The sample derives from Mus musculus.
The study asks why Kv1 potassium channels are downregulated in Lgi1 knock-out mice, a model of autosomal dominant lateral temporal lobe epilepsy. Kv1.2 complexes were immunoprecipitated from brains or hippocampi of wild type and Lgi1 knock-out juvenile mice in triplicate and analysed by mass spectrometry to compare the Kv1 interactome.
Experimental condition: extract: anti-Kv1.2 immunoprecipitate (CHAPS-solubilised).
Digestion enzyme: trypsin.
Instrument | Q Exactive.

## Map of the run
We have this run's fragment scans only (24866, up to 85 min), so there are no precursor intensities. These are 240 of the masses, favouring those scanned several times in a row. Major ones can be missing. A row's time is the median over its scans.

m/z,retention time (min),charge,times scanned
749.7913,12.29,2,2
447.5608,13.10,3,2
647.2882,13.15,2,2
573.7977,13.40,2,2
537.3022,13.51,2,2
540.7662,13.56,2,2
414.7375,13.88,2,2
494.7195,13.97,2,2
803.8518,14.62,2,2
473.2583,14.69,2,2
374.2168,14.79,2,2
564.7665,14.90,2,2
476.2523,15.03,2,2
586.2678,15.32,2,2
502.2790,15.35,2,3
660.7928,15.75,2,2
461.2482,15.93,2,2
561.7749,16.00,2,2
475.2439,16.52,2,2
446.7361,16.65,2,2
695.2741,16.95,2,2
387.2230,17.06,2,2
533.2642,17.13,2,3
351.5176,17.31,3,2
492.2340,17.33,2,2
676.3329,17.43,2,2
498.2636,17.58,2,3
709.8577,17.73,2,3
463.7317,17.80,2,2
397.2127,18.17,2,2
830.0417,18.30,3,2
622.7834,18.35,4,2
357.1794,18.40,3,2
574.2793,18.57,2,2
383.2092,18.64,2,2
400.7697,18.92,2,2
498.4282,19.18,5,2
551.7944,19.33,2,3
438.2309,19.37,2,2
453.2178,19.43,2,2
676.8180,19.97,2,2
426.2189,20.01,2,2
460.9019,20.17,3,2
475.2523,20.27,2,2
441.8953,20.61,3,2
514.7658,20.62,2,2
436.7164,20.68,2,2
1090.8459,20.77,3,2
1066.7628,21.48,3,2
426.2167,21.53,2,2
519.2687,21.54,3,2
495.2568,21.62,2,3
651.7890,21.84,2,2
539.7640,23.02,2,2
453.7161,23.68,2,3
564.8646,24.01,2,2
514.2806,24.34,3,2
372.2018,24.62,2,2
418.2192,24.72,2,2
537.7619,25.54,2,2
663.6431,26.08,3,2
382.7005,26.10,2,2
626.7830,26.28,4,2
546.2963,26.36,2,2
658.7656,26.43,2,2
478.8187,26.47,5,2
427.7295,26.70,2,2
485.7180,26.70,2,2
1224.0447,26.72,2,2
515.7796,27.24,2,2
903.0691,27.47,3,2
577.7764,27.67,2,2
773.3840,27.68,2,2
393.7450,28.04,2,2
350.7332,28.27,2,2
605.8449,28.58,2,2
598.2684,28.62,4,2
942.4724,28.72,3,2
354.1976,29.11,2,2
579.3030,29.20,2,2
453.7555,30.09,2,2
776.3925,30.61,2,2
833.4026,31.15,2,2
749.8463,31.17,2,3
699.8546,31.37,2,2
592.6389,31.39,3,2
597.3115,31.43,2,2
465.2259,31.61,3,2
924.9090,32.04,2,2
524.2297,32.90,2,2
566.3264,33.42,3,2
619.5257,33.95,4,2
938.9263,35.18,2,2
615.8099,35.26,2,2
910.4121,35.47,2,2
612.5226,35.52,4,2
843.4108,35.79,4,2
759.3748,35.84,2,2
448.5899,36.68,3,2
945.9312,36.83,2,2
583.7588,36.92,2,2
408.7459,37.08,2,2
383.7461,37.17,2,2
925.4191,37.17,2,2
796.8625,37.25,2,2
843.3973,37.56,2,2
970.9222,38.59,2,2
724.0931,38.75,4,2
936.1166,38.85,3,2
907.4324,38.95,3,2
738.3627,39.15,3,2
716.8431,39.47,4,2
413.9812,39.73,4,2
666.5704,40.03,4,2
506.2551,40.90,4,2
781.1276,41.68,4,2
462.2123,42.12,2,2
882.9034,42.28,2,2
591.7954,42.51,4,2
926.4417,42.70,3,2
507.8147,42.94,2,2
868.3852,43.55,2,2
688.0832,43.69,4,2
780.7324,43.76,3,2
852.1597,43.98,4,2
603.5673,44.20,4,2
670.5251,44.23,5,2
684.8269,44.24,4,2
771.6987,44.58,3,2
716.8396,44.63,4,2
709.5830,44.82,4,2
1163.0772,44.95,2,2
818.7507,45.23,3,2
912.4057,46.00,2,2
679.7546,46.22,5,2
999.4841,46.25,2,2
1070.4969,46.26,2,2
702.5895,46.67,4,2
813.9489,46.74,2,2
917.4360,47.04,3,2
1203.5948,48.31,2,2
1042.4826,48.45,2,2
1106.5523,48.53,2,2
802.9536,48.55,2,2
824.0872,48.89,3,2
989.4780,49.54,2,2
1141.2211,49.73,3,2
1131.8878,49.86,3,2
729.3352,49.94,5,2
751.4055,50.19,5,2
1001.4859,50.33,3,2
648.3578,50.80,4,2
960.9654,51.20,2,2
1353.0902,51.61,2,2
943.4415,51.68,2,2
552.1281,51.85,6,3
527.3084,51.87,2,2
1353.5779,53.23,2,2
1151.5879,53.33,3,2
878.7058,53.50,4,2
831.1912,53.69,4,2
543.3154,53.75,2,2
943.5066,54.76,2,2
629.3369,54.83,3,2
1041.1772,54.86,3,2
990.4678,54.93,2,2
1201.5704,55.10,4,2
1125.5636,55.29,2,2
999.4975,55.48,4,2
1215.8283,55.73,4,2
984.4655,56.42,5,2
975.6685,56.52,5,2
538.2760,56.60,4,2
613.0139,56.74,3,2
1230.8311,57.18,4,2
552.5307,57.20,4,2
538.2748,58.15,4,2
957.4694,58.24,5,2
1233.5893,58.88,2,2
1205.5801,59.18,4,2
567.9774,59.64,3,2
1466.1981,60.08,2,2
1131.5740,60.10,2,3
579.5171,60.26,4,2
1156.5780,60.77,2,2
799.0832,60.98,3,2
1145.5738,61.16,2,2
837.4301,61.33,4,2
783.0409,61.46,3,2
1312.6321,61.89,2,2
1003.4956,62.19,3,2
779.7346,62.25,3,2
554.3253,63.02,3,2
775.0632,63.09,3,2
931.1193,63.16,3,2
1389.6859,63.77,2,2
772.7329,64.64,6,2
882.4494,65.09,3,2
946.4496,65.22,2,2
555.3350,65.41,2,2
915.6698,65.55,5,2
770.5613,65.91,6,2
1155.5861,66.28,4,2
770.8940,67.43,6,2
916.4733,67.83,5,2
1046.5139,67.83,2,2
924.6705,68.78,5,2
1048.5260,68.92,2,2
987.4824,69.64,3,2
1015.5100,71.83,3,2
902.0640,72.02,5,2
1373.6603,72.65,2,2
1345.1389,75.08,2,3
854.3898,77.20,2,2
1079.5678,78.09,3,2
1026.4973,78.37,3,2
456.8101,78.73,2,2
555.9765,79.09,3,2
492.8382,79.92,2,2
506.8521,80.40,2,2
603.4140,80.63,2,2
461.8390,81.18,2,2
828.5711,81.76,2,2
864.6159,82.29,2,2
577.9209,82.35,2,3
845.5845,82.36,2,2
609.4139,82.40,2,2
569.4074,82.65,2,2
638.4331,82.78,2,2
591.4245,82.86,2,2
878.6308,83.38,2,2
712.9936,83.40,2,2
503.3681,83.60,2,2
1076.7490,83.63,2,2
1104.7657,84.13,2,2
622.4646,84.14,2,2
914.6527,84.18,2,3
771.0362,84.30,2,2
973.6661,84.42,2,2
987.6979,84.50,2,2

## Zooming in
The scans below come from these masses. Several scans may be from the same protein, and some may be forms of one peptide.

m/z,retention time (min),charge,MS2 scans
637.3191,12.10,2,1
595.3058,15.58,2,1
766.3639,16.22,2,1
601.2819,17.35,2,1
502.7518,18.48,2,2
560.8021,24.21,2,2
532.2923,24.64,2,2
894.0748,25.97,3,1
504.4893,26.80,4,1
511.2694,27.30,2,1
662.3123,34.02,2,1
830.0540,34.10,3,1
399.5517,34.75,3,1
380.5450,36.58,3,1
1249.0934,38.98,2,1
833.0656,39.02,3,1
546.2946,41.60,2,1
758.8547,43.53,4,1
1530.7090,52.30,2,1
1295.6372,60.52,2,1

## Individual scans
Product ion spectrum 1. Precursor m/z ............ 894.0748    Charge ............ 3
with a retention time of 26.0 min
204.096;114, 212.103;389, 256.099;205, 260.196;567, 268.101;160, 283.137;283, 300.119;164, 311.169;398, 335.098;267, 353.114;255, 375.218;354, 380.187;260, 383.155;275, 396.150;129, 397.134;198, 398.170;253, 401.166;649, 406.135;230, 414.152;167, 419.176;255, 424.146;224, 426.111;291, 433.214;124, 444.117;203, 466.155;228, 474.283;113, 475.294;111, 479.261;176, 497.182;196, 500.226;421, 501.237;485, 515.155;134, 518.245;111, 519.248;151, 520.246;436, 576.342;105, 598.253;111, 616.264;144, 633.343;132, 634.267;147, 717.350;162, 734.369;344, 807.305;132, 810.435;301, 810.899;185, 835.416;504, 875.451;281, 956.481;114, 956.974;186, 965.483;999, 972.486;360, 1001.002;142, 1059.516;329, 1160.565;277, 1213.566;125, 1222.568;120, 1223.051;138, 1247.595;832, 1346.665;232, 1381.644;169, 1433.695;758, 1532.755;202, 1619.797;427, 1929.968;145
Best candidate: M[Oxidation]SGEC[Carbamidomethyl]APNVWVSVSTSHTTISGGGSR [40%]
Assignments:
283.137  int(APN)
311.169  int(PNV)
433.214  y5
520.246  y6
717.350  y15(2+)
972.486  y10
1059.516  y11
1160.565  y12
1247.595  y13
1346.665  y14
1433.695  y15
1532.755  y16

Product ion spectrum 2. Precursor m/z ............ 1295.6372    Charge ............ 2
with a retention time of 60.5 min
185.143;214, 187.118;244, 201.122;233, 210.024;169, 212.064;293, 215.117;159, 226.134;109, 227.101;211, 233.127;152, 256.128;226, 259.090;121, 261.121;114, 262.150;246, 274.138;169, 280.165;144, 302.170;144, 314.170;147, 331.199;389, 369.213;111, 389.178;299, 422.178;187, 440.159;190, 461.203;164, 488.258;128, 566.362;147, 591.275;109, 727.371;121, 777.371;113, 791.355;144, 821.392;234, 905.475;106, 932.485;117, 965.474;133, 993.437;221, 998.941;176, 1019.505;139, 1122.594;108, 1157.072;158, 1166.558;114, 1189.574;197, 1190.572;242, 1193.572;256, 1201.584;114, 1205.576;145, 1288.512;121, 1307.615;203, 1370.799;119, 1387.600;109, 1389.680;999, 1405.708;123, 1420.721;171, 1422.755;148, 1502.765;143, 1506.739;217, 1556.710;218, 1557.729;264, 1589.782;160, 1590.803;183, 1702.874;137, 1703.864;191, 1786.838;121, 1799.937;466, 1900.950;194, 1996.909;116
Best candidate: DVVM[Oxidation]TQTPLSLPVSLGDQASISC[Carbamidomethyl]R [99%]
Assignments:
314.170  b3
422.178  y3
461.203  b4
791.355  b7
821.392  y7
993.437  y9
1193.572  y11
1389.680  y13
1502.765  y14
1589.782  y15
1702.874  y16
1703.864  y16 iso1
1799.937  y17
1900.950  y18

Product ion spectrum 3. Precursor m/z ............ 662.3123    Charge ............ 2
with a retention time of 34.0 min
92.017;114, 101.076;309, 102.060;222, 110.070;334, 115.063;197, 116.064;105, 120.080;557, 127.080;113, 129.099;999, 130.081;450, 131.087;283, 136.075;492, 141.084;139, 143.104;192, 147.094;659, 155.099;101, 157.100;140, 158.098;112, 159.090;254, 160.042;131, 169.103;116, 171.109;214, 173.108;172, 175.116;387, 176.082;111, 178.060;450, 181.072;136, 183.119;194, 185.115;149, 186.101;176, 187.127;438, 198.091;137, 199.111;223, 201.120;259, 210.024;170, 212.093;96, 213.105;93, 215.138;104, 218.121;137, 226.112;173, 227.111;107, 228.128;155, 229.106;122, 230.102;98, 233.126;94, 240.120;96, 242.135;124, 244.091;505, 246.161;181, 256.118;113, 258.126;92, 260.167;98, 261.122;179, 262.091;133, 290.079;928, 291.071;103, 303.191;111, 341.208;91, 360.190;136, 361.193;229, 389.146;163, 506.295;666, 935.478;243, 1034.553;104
Best candidate: [Carbamyl]-MDVGGLSDPYVK [35%]
Assignments:
136.075  immonium Y
290.079  b2
389.146  b3
506.295  y4
935.478  y9
1034.553  y10

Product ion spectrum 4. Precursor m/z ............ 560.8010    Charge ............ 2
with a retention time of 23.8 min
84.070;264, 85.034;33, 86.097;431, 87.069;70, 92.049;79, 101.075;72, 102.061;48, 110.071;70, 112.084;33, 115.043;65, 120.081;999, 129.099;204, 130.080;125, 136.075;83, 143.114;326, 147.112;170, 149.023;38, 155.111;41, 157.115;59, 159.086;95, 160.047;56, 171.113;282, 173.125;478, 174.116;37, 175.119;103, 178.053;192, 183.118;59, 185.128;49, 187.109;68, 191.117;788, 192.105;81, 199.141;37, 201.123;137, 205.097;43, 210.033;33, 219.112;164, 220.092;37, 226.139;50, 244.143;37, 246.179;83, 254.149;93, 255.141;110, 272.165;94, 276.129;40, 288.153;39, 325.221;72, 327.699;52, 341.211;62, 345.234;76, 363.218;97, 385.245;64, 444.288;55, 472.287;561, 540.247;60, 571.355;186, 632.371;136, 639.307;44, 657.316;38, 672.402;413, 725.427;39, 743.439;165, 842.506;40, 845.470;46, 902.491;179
Best candidate: AFGGGTE[Carbamidomethyl]VVVK [30%]
Assignments:
120.081  immonium F
147.112  y1
191.117  a2
219.112  b2
246.179  y2
845.470  y8
902.491  y9

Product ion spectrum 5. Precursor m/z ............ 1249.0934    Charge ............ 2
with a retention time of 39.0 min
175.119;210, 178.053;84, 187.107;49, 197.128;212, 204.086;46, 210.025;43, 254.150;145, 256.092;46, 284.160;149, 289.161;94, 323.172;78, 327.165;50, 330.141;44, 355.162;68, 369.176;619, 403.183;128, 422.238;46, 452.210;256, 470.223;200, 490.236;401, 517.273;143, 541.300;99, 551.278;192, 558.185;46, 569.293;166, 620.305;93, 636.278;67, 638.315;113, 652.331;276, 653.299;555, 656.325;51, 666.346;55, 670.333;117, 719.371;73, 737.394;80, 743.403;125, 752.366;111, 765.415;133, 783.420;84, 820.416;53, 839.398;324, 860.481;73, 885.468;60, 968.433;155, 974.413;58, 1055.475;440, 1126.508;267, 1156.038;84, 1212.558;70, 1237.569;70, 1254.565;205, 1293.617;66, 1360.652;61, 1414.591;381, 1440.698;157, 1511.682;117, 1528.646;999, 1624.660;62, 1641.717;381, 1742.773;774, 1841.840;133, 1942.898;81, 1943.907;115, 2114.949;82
Best candidate: SVPVGDTVTINC[Carbamidomethyl]QASQ[Deamidated]SVYSNNR [99%]
Assignments:
175.119  y1
187.107  b2
197.128  int(VP)
254.150  int(PVG)
284.160  b3
289.161  y2
369.176  int(PVGD)
403.183  int(SQ[Deamidated]SV)
422.238  b5-18
470.223  int(PVGDT)
490.236  y4
569.293  int(PVGDTV)
636.278  y5-17
638.315  b7-18
653.299  y5
656.325  b7
752.366  y6
839.398  y7
968.433  y8
1055.475  y9
1126.508  y10
1156.038  y21(2+)
1254.565  y11
1414.591  y12
1528.646  y13
1641.717  y14
1742.773  y15
1841.840  y16
1942.898  y17
1943.907  y17 iso1
2114.949  y19

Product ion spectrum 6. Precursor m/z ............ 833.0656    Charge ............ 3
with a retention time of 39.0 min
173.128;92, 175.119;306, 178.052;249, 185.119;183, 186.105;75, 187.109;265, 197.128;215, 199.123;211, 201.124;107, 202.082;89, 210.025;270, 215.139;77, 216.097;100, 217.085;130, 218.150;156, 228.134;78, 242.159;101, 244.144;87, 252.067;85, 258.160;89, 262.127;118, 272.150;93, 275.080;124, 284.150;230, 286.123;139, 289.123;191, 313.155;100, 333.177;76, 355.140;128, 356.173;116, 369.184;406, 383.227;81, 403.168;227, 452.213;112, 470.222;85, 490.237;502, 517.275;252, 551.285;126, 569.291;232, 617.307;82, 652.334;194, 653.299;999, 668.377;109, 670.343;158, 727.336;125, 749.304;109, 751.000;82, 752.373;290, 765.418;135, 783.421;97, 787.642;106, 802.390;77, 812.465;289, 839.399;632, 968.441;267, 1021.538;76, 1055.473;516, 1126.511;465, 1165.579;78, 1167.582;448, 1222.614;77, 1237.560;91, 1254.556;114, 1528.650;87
Same neutral mass as scan 5, in a different charge state and at about the same time. The peaks in common include scan 5's y4, y5, y6, y7, y8, y9, y10 and y13.
Best candidate: SVPVGDTVTINC[Carbamidomethyl]QASQ[Deamidated]SVYSNNR [99%]
Assignments:
175.119  y1
187.109  b2
383.227  b4
470.222  int(PVGDT)
490.237  y4
569.291  int(PVGDTV)
653.299  y5
752.373  y6
839.399  y7
968.441  y8
1055.473  y9
1126.511  y10
1528.650  y13

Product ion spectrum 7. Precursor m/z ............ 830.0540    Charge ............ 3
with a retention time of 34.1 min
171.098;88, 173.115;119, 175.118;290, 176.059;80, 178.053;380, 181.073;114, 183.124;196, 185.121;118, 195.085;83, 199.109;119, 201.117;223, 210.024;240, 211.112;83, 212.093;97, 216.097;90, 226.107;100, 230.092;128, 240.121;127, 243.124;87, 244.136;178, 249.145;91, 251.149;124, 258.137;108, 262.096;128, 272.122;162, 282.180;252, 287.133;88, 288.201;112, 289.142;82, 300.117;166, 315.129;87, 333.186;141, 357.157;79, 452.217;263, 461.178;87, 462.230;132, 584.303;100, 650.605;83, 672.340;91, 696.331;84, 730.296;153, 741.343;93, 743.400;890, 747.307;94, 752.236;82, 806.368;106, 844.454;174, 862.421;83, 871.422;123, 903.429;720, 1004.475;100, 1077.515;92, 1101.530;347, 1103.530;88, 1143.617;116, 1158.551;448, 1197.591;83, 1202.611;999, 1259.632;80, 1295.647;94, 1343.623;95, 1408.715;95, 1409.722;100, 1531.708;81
Best candidate: SAQC[Carbamidomethyl]TAQPLSTGQGPC[Carbamidomethyl]TPALEASR [99%]
Assignments:
175.118  y1
244.136  y2-18
282.180  int(PAL)
287.133  b3
333.186  y3
461.178  int(AQC[Carbamidomethyl]T)
462.230  y4
584.303  int(PLSTGQ)
743.400  y7
747.307  b7
844.454  y8
862.421  y17-18(2+)
871.422  y17(2+)
1004.475  y9
1101.530  y10
1158.551  y11
1343.623  y13
1531.708  y15

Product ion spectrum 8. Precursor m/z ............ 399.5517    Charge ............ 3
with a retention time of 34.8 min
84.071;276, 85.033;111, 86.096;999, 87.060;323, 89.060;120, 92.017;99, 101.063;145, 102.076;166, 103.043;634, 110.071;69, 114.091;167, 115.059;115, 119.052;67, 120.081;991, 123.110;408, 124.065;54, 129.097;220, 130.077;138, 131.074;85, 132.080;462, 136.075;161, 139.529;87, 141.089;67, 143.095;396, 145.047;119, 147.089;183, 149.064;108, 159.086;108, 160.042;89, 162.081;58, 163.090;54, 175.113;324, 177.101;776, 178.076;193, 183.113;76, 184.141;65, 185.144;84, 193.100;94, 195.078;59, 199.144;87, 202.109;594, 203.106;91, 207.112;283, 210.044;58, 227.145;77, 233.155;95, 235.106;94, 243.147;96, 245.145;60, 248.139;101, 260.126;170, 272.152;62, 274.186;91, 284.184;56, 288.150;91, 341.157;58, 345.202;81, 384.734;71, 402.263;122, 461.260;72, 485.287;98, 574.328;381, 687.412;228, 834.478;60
Best candidate: FSQFID[Carbamidomethyl]VKR [35%] / FSQFIDVK[Carbamidomethyl]R [15%]
Assignments for the leading candidate:
86.096  immonium L/I
120.081  immonium F
207.112  a2
235.106  b2
574.328  y4
687.412  y5
834.478  y6

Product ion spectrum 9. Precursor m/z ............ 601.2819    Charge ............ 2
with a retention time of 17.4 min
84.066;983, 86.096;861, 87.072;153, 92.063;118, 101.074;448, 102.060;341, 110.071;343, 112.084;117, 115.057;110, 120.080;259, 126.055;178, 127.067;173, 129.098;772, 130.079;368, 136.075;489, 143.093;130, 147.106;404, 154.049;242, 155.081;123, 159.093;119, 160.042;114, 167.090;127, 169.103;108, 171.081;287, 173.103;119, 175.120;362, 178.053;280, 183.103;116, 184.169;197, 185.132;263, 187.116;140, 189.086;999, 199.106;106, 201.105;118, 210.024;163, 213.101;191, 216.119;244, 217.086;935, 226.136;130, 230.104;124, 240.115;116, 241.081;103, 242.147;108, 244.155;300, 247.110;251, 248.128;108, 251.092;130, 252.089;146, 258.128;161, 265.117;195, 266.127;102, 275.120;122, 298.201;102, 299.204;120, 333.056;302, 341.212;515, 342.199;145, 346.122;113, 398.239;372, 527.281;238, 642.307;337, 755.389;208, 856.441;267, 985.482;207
Best candidate: SEETLDEGPPK [99%]
Assignments:
86.096  immonium L/I
189.086  a2
341.212  y3
346.122  b3
398.239  y4
527.281  y5
642.307  y6
755.389  y7
856.441  y8
985.482  y9

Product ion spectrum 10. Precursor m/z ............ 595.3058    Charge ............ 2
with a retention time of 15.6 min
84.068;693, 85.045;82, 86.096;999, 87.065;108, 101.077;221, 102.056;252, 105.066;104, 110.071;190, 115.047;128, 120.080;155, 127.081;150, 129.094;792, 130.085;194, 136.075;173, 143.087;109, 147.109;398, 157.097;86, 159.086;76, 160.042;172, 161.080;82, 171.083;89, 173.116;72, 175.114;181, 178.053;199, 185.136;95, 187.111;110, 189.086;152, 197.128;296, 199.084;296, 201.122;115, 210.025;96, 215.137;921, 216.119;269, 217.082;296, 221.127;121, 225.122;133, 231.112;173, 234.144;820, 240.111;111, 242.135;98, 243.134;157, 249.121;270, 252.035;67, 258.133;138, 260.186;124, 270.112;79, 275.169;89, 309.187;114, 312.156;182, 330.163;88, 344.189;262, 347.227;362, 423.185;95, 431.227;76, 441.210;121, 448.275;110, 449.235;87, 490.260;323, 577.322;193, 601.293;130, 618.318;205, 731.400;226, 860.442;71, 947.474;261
Best candidate: EISELQSQQK [99%]
Assignments:
86.096  immonium L/I
102.056  a1
130.085  y1-17
215.137  a2
225.122  b2-18
243.134  b2
275.169  y2
312.156  b3-18
330.163  b3
490.260  y4
601.293  y5-17
618.318  y5
731.400  y6
860.442  y7
947.474  y8

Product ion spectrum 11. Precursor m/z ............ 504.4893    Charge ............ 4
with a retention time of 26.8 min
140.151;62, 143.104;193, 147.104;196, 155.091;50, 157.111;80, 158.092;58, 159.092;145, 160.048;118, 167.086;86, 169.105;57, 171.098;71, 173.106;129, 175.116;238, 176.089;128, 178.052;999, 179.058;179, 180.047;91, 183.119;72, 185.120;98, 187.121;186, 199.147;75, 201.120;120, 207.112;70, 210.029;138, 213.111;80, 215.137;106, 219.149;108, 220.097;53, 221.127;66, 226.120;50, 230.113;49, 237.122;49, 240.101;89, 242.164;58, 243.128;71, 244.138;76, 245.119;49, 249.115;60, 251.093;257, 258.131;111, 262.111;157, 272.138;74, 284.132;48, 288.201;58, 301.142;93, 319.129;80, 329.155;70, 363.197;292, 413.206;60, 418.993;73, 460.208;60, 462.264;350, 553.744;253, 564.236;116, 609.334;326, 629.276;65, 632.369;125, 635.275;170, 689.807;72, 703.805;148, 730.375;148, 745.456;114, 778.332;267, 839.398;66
Best candidate: RDYEVDGRDYHFVTSR [99%]
Assignments:
158.092  y1-17
175.116  y1
244.138  a2
329.155  int(DGR)
363.197  y3
413.206  y10(3+)
462.264  y4
553.744  b9(2+)
564.236  b4
609.334  y5
635.275  b10(2+)
703.805  b11(2+)
778.332  b6

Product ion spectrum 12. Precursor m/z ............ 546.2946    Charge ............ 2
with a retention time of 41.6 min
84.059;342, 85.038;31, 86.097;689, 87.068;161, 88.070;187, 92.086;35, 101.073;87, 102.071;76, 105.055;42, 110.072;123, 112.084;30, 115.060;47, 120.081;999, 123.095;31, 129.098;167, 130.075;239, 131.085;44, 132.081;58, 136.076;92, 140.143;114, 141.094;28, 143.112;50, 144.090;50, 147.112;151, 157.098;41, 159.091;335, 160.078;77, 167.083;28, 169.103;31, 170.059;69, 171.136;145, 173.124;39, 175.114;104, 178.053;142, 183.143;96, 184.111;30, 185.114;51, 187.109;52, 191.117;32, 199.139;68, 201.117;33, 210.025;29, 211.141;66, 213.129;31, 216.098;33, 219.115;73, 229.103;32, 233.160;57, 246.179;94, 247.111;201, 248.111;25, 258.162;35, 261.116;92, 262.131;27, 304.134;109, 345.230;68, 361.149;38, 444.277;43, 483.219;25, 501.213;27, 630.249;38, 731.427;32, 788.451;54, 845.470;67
Best candidate: [Formyl]-AFGGGTEVVVK [90%]
Assignments:
120.081  immonium F
147.112  y1
216.098  int(GGT)
219.115  a2
246.179  y2
247.111  b2
304.134  b3
361.149  b4
501.213  b6-18
630.249  b7-18
731.427  y7
788.451  y8
845.470  y9

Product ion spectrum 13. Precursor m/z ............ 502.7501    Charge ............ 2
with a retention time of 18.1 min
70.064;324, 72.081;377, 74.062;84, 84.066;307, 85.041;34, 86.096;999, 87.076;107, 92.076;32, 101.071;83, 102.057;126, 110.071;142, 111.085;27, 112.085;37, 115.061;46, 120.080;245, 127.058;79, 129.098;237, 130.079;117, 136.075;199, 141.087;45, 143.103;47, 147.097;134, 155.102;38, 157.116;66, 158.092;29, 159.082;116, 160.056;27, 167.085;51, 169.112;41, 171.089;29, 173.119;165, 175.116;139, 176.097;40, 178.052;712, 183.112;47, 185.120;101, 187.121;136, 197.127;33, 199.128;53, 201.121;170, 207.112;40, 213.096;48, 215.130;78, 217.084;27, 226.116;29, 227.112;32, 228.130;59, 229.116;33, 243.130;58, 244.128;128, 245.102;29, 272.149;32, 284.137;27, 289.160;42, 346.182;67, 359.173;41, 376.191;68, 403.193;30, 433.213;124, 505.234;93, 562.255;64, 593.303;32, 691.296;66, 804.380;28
Best candidate: LSE[Carbamidomethyl]ELSGGR [20%] / LSEE[Carbamidomethyl]LSGGR [15%]
Assignments for the leading candidate:
86.096  immonium L/I
112.085  immonium R-17
158.092  y1-17
175.116  y1
183.112  b2-18
201.121  b2
289.160  y3
376.191  y4
804.380  y7

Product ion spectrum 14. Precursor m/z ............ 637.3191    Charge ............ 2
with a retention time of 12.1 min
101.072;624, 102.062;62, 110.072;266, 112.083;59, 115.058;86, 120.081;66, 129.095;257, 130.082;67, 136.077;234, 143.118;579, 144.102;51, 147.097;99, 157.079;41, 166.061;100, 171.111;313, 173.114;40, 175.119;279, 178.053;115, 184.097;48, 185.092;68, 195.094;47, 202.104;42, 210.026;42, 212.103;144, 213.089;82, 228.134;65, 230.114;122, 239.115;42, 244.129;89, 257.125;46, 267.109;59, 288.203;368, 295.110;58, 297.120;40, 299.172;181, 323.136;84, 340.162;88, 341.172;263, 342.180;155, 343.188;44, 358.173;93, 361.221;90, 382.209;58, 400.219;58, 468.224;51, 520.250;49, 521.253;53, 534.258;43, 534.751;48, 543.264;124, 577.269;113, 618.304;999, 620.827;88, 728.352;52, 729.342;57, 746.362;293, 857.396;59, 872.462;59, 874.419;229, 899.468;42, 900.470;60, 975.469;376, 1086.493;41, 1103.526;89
Best candidate: AVQTQQPC[Carbamidomethyl]SVR [99%]
Assignments:
101.072  immonium Q
143.118  a2
171.111  b2
175.119  y1
212.103  int(QT-18)
228.134  int(VQ)
230.114  int(QT)
257.125  int(QQ)
299.172  b3
340.162  int(QTQ-18)
358.173  int(QTQ)
361.221  y3
382.209  b4-18
400.219  b4
521.253  y4
543.264  y9-18(2+)
618.304  y5
728.352  y6-18
729.342  y6-17
746.362  y6
857.396  y7-17
874.419  y7
975.469  y8
1086.493  y9-17
1103.526  y9

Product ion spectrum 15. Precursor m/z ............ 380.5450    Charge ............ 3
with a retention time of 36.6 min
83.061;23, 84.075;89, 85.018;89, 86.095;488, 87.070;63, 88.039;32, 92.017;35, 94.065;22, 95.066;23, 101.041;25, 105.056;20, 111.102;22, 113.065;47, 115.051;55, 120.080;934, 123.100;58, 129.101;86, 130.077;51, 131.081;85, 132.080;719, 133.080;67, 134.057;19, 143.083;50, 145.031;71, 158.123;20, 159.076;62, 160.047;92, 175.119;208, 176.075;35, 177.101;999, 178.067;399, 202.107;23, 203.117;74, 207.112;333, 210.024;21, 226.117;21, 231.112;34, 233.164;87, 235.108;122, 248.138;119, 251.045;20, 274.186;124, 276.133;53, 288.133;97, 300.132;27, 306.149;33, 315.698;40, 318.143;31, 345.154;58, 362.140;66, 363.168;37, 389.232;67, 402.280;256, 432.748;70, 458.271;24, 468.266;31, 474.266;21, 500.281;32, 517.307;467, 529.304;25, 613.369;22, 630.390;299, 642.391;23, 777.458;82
Best candidate: FSQFIDVKR [98%]
Assignments:
86.095  immonium L/I
88.039  immonium D
120.080  immonium F
175.119  y1
207.112  a2
235.108  b2
248.138  int(QF-28)
276.133  int(QF)
315.698  y5(2+)
345.154  b3-18
363.168  b3
389.232  y6(2+)
402.280  y3
500.281  y4-17
517.307  y4
613.369  y5-17
630.390  y5
777.458  y6

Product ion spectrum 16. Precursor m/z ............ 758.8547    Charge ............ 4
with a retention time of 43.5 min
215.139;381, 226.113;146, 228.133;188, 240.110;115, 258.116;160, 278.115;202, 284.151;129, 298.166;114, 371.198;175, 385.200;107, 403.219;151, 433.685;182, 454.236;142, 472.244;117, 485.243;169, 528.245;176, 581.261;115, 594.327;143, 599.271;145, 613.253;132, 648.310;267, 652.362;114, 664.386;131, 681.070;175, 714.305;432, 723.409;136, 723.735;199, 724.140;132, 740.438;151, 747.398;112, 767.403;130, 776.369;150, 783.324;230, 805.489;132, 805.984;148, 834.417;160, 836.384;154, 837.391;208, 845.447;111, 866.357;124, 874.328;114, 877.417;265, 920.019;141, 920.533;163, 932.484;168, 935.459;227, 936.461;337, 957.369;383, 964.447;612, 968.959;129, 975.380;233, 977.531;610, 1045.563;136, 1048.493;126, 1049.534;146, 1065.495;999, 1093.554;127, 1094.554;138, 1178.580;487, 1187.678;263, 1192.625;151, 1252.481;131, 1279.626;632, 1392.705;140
Best candidate: TPQNSADC[Carbamidomethyl]TYNLSSTLTLTSTQYNSHK [98%]
Assignments:
215.139  int(TL)
228.133  int(NL)
278.115  int(YN)
371.198  y3
403.219  int(STLT)
485.243  y4
528.245  b5
581.261  b6-18
599.271  b6
613.253  int(PQNSAD)
648.310  y5
714.305  b7
776.369  y6
834.417  y15(2+)
874.328  b8
877.417  y7
957.369  b9-18
964.447  y8
975.380  b9
1065.495  y9
1178.580  y10
1252.481  b11
1279.626  y11
1392.705  y12

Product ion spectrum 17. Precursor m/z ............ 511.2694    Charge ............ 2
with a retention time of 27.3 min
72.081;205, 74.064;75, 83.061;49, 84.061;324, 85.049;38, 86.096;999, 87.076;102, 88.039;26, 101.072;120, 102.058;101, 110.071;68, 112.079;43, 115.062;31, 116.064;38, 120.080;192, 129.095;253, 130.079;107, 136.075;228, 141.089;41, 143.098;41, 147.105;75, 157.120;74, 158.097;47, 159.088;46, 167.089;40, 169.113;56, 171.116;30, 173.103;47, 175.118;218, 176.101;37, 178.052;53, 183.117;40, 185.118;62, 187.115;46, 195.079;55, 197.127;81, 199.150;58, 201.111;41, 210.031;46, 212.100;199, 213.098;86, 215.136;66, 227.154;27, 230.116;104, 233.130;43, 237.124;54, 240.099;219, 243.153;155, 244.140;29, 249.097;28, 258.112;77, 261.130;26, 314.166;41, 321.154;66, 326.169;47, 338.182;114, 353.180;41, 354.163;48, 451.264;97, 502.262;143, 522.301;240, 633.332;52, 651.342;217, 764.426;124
Best candidate: QEIEALYR [99%]
Assignments:
86.096  immonium L/I
101.072  a1
136.075  immonium Y
175.118  y1
240.099  b2-18
321.154  y2-17
338.182  y2
353.180  b3-18
354.163  b3-17
451.264  y3
502.262  precursor-18(2+)
522.301  y4
633.332  y5-18
651.342  y5
764.426  y6

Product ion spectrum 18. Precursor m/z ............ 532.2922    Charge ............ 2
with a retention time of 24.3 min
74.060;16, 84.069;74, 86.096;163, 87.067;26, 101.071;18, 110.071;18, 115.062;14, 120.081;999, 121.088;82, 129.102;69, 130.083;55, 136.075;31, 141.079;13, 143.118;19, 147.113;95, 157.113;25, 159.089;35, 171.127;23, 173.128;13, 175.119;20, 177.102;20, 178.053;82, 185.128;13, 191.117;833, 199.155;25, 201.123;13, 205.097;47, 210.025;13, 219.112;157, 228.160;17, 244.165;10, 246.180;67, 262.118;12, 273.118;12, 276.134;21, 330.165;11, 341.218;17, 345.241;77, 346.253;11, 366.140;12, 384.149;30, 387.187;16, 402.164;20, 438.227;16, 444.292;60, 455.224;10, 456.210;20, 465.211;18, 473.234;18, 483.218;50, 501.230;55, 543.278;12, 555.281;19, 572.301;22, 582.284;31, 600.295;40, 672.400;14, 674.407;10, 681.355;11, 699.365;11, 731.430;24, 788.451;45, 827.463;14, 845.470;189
Relative to scan 12, this peptide measures about 28.00 Da lighter. The peaks in common include scan 12's y1, y2, y7, y8 and y9. Shifted by that mass: that scan's b2 to 219.112, b3 to 276.134.
Best candidate: AFGGGTEVVVK [99%]
Assignments:
74.060  immonium T
120.081  immonium F
129.102  y1-18
147.113  y1
177.102  int(FG-28)
191.117  a2
205.097  int(FG)
219.112  b2
246.180  y2
262.118  int(FGG)
273.118  int(GGGT)
276.134  b3
330.165  int(TEV)
387.187  int(GTEV)
674.407  y6
731.430  y7
788.451  y8
827.463  y9-18
845.470  y9

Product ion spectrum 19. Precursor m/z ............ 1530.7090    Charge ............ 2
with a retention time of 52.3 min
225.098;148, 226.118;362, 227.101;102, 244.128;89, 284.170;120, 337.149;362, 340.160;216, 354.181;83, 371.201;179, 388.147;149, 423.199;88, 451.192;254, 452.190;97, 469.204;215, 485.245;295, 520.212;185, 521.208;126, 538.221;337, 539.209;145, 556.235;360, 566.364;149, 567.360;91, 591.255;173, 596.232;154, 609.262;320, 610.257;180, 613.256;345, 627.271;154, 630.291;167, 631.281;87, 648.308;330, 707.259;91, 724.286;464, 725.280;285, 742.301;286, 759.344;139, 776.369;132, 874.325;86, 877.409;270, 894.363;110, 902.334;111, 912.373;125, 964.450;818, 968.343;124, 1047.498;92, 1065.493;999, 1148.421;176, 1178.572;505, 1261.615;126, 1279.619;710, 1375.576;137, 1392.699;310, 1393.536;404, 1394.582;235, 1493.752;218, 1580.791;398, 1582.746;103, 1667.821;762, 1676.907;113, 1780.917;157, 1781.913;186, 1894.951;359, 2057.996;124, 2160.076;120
Relative to scan 16, this peptide measures about 28.01 Da heavier. The peaks in common include that scan's y5, y6, y7, y8, y9, y10, y11 and y12. Shifted by that mass: scan 16's b6 to 627.271, b7 to 742.301, b8 to 902.334.
Best candidate: [Formyl]-TPQNSADC[Carbamidomethyl]TYNLSSTLTLTSTQYNSHK [80%] / T[Formyl]PQNSADC[Carbamidomethyl]TYNLSSTLTLTSTQYNSHK [10%]
Assignments for the leading candidate:
225.098  int(SH)
226.118  int(PQ)
227.101  b2
284.170  y2
337.149  b3-18
340.160  int(PQN)
354.181  y3-17
371.201  y3
388.147  int(NSAD)
451.192  b4-18
469.204  b4
485.245  y4
538.221  b5-18
539.209  b5-17
556.235  b5
609.262  b6-18
610.257  b6-17
613.256  int(PQNSAD)
627.271  b6
630.291  y5-18
631.281  y5-17
648.308  y5
724.286  b7-18
725.280  b7-17
742.301  b7
759.344  y6-17
776.369  y6
877.409  y7
902.334  b8
964.450  y8
1047.498  y9-18
1065.493  y9
1148.421  b10-18
1178.572  y10
1261.615  y11-18
1279.619  y11
1375.576  b12-18
1392.699  y12
1493.752  y13
1580.791  y14
1667.821  y15
1780.917  y16
1781.913  y16 iso1
1894.951  y17
2057.996  y18

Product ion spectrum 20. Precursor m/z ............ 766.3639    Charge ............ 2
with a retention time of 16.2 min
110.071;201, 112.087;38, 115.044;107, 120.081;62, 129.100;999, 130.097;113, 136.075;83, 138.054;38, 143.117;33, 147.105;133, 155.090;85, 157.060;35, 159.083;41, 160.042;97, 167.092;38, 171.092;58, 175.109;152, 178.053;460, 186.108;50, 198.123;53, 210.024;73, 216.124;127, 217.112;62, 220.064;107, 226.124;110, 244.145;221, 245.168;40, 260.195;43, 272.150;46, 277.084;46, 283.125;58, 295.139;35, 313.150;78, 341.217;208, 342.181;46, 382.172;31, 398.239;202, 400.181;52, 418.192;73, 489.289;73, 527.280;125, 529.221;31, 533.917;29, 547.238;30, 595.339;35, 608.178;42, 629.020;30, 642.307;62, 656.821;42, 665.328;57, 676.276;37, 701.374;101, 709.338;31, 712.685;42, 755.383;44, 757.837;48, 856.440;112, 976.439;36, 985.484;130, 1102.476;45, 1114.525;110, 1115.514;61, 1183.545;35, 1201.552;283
Relative to scan 9, the neutral mass is about 330.16 Da heavier. Recurring here: that scan's y3, y4, y5, y6, y7, y8 and y9. Moved by the same mass: that scan's b3 to 676.276 (b6 here).
Best candidate: DSKSEETLDEGPPK [99%]
Assignments:
129.100  y1-18
313.150  b3-18
341.217  y3
398.239  y4
400.181  b4-18
418.192  b4
527.280  y5
529.221  b5-18
547.238  b5
642.307  y6
656.821  y12-17(2+)
665.328  y12(2+)
676.276  b6
755.383  y7
757.837  precursor-17(2+)
856.440  y8
985.484  y9
1114.525  y10
1183.545  y11-18
1201.552  y11

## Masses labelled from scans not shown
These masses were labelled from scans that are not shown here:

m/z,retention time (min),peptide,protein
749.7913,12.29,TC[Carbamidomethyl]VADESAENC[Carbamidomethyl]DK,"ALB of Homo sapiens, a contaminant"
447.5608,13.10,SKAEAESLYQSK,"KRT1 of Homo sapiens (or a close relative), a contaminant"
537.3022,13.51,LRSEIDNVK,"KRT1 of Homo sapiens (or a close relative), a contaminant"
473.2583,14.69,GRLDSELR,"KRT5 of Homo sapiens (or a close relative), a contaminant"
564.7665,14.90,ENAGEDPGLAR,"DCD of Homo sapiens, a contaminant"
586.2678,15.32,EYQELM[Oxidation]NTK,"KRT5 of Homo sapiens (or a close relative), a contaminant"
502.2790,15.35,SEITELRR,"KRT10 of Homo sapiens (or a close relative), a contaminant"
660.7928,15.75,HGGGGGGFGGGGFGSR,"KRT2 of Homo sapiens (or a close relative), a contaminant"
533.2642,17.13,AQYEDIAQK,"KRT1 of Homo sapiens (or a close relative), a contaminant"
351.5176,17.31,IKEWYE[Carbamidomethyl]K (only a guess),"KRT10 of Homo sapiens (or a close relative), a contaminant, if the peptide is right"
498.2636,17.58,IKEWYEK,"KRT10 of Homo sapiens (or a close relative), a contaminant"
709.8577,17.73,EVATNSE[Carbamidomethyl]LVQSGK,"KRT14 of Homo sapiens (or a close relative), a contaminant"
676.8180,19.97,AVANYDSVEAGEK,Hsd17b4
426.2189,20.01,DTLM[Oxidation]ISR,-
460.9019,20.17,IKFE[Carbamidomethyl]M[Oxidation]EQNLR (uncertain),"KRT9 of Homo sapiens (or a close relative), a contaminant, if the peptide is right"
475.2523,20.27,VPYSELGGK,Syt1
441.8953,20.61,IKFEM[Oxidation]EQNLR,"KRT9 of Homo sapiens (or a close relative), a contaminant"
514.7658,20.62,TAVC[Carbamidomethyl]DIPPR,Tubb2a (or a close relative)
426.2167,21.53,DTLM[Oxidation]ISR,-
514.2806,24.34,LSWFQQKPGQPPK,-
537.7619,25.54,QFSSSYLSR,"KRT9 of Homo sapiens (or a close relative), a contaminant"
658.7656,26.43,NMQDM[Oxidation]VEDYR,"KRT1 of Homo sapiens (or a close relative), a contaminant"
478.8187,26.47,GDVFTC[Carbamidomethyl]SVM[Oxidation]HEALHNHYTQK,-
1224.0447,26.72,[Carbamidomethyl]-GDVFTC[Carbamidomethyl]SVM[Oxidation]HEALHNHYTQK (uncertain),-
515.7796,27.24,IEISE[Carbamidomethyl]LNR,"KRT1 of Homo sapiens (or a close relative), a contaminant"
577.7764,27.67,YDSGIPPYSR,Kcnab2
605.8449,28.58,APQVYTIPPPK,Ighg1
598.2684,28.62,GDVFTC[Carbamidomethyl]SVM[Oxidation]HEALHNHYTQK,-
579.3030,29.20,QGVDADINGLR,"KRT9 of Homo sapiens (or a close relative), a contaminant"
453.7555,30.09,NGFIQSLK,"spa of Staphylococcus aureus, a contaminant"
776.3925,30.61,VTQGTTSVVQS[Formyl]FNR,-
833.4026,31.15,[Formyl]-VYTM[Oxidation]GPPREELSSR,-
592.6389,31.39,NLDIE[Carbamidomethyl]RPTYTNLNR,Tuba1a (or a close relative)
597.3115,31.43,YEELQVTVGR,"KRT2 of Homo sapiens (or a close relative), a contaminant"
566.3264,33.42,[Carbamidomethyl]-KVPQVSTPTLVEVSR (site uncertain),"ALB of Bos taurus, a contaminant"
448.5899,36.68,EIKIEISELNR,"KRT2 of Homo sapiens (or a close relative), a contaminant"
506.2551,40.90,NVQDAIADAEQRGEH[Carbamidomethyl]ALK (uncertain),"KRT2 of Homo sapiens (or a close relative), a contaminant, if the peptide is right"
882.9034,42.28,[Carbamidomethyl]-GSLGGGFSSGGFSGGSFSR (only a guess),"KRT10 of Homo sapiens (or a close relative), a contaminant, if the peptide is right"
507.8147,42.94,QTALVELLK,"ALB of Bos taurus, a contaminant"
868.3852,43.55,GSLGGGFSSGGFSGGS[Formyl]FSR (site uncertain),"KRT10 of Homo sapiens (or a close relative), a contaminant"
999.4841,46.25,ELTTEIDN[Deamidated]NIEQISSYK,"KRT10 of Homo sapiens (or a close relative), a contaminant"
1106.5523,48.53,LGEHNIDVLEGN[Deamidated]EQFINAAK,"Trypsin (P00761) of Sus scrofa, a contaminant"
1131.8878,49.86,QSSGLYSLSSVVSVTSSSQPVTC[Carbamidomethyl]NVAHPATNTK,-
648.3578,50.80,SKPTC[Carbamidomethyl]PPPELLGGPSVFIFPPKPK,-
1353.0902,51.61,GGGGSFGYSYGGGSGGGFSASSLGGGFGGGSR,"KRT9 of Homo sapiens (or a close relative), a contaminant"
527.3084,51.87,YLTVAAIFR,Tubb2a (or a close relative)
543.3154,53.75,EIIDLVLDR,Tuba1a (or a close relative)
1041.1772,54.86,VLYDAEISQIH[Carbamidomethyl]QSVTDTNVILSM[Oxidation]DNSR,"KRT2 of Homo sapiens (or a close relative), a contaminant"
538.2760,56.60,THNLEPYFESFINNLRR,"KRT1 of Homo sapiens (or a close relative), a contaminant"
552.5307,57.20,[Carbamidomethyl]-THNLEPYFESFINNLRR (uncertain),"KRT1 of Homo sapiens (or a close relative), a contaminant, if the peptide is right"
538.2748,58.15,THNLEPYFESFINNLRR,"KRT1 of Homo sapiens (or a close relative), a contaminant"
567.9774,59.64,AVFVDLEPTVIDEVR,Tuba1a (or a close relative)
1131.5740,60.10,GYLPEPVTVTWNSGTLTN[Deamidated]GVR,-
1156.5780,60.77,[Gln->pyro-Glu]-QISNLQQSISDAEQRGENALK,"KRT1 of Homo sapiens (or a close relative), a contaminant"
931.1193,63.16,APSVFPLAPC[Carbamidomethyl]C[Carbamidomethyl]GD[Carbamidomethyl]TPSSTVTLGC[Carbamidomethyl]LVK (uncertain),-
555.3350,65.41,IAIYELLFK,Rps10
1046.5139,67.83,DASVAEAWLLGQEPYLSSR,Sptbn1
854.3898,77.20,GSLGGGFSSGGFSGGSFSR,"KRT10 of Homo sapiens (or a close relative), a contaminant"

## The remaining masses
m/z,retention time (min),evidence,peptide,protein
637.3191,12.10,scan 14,AVQTQQPC[Carbamidomethyl]SVR,Wnk2
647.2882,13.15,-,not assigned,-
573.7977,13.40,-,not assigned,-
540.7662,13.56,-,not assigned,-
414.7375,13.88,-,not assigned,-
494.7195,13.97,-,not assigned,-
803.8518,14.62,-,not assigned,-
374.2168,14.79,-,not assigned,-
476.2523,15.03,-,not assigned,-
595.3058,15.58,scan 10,EISELQSQQK,Wnk2
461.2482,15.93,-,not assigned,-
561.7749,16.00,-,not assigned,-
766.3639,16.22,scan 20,DSKSEETLDEGPPK,Fkbp3
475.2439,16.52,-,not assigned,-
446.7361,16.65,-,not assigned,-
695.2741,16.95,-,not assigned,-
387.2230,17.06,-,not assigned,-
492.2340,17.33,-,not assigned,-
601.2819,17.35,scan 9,SEETLDEGPPK,Fkbp3
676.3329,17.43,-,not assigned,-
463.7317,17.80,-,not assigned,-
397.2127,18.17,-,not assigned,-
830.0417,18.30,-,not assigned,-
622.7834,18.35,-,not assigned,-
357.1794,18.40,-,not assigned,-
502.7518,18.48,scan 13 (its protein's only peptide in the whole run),LSE[Carbamidomethyl]ELSGGR (only a guess),"Actr3, if the peptide is right (rests on one peptide)"
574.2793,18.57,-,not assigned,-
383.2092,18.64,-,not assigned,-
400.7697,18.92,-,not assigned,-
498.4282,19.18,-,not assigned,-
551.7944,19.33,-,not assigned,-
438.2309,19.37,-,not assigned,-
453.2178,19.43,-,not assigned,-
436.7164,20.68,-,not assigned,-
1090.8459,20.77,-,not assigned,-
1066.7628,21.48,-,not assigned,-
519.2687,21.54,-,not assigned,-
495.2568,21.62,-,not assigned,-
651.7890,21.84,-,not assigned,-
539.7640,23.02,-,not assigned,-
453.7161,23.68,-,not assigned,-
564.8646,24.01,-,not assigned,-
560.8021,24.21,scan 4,AFGGGTE[Carbamidomethyl]VVVK (only a guess),-
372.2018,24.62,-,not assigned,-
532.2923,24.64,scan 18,AFGGGTEVVVK,-
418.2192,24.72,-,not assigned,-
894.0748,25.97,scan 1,M[Oxidation]SGEC[Carbamidomethyl]APNVWVSVSTSHTTISGGGSR (only a guess),-
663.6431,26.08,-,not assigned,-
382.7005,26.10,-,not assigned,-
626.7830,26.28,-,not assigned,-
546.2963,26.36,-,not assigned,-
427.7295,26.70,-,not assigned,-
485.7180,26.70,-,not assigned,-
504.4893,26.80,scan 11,RDYEVDGRDYHFVTSR,Dlg1
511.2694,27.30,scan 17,QEIEALYR,Wnk2
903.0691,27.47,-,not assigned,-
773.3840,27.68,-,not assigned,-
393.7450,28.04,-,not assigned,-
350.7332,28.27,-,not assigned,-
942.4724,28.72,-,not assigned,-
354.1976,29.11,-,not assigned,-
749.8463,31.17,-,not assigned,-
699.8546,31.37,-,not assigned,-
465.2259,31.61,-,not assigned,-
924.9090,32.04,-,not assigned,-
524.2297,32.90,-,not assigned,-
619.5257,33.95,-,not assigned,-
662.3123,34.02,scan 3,[Carbamyl]-MDVGGLSDPYVK (only a guess),"Syt1 (or a close relative), if the peptide is right"
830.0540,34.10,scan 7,SAQC[Carbamidomethyl]TAQPLSTGQGPC[Carbamidomethyl]TPALEASR,Wnk2
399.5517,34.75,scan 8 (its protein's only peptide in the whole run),FSQFID[Carbamidomethyl]VKR (only a guess),"Cers5, if the peptide is right (rests on one peptide)"
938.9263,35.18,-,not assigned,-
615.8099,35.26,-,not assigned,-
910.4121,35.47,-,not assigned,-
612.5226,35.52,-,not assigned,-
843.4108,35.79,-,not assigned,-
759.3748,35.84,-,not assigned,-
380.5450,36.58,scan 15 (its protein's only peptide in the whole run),FSQFIDVKR,Cers5 (rests on one peptide)
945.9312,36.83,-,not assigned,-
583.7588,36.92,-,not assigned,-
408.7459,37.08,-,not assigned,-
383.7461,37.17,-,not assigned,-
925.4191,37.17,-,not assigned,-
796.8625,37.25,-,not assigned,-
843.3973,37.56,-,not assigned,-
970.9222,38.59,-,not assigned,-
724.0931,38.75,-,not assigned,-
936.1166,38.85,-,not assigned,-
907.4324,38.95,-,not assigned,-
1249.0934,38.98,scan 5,SVPVGDTVTINC[Carbamidomethyl]QASQ[Deamidated]SVYSNNR,-
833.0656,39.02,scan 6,SVPVGDTVTINC[Carbamidomethyl]QASQ[Deamidated]SVYSNNR,-
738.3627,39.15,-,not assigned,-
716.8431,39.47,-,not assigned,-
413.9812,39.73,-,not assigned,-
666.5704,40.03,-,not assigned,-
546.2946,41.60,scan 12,[Formyl]-AFGGGTEVVVK,-
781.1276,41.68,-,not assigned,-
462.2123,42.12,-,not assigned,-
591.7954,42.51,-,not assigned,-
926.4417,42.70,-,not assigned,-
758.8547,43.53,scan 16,TPQNSADC[Carbamidomethyl]TYNLSSTLTLTSTQYNSHK,-
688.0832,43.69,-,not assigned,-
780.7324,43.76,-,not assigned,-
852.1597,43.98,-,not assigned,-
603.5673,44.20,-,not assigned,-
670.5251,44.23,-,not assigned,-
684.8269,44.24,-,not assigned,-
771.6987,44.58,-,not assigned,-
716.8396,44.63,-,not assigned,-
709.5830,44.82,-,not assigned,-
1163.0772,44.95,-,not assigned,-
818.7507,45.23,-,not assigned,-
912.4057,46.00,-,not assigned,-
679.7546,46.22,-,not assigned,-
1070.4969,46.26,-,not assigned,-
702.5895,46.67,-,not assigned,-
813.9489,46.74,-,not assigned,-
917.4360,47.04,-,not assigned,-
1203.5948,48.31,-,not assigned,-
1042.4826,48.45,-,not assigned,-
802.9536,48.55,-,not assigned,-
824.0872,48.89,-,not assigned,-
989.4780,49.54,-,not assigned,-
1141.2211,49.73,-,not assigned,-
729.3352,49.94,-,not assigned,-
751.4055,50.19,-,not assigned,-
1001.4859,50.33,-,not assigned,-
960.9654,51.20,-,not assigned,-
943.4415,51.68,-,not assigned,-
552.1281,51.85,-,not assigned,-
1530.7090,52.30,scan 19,[Formyl]-TPQNSADC[Carbamidomethyl]TYNLSSTLTLTSTQYNSHK (site uncertain),-
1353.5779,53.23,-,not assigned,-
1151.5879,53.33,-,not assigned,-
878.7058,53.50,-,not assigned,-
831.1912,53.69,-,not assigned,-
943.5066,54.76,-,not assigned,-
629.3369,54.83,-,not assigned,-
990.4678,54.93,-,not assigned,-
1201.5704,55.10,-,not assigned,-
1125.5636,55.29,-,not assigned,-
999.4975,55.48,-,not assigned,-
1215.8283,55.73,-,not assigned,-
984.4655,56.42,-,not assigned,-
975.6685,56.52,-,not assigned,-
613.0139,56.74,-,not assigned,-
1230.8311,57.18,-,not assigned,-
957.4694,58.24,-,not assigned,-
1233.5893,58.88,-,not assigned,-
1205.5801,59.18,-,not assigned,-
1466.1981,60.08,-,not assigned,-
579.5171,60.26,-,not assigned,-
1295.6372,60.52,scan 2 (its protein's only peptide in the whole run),DVVM[Oxidation]TQTPLSLPVSLGDQASISC[Carbamidomethyl]R,Ig kappa chain V-II region 26-10 (P01631) (rests on one peptide)
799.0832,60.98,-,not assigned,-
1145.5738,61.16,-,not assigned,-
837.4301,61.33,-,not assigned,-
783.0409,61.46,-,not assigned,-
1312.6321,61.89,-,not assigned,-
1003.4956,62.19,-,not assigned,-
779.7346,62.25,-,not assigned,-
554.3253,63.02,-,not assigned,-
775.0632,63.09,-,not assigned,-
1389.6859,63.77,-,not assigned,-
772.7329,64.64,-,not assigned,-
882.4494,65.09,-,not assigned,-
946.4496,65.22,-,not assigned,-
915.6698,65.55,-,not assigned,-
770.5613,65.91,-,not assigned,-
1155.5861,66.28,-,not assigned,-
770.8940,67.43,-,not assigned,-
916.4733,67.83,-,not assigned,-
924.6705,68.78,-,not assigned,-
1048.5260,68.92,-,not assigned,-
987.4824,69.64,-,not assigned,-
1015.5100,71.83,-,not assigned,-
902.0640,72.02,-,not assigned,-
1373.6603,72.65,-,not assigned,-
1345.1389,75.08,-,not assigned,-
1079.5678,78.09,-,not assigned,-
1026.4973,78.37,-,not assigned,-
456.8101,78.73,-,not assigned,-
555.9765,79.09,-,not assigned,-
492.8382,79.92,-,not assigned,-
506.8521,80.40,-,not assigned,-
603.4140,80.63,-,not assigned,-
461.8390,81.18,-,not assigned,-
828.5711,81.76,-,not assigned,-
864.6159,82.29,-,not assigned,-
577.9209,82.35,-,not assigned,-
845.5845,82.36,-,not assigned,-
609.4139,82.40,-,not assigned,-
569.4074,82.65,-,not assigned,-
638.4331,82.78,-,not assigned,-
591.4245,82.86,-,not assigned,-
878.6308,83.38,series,"probably an ethoxylated polymer, one of a series with steps of C2H4O",-
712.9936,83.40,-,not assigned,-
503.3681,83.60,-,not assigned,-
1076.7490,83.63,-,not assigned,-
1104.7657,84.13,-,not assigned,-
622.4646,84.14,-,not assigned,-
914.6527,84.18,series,"probably an ethoxylated polymer, one of a series with steps of C2H4O",-
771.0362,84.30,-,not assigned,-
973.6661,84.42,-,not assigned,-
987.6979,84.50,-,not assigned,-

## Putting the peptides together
- Scans 7, 10, 14 and 17: 4 peptides of Serine/threonine-protein kinase WNK2 (Wnk2, Q3UH66). These scans cover residues 1387-1410, 1852-1869 and 1939-1949 of its 2149 residues.
- Scans 9 and 20: 2 peptides of Peptidyl-prolyl cis-trans isomerase FKBP3 (Fkbp3, Q62446). These scans cover residues 97-110 of its 224 residues.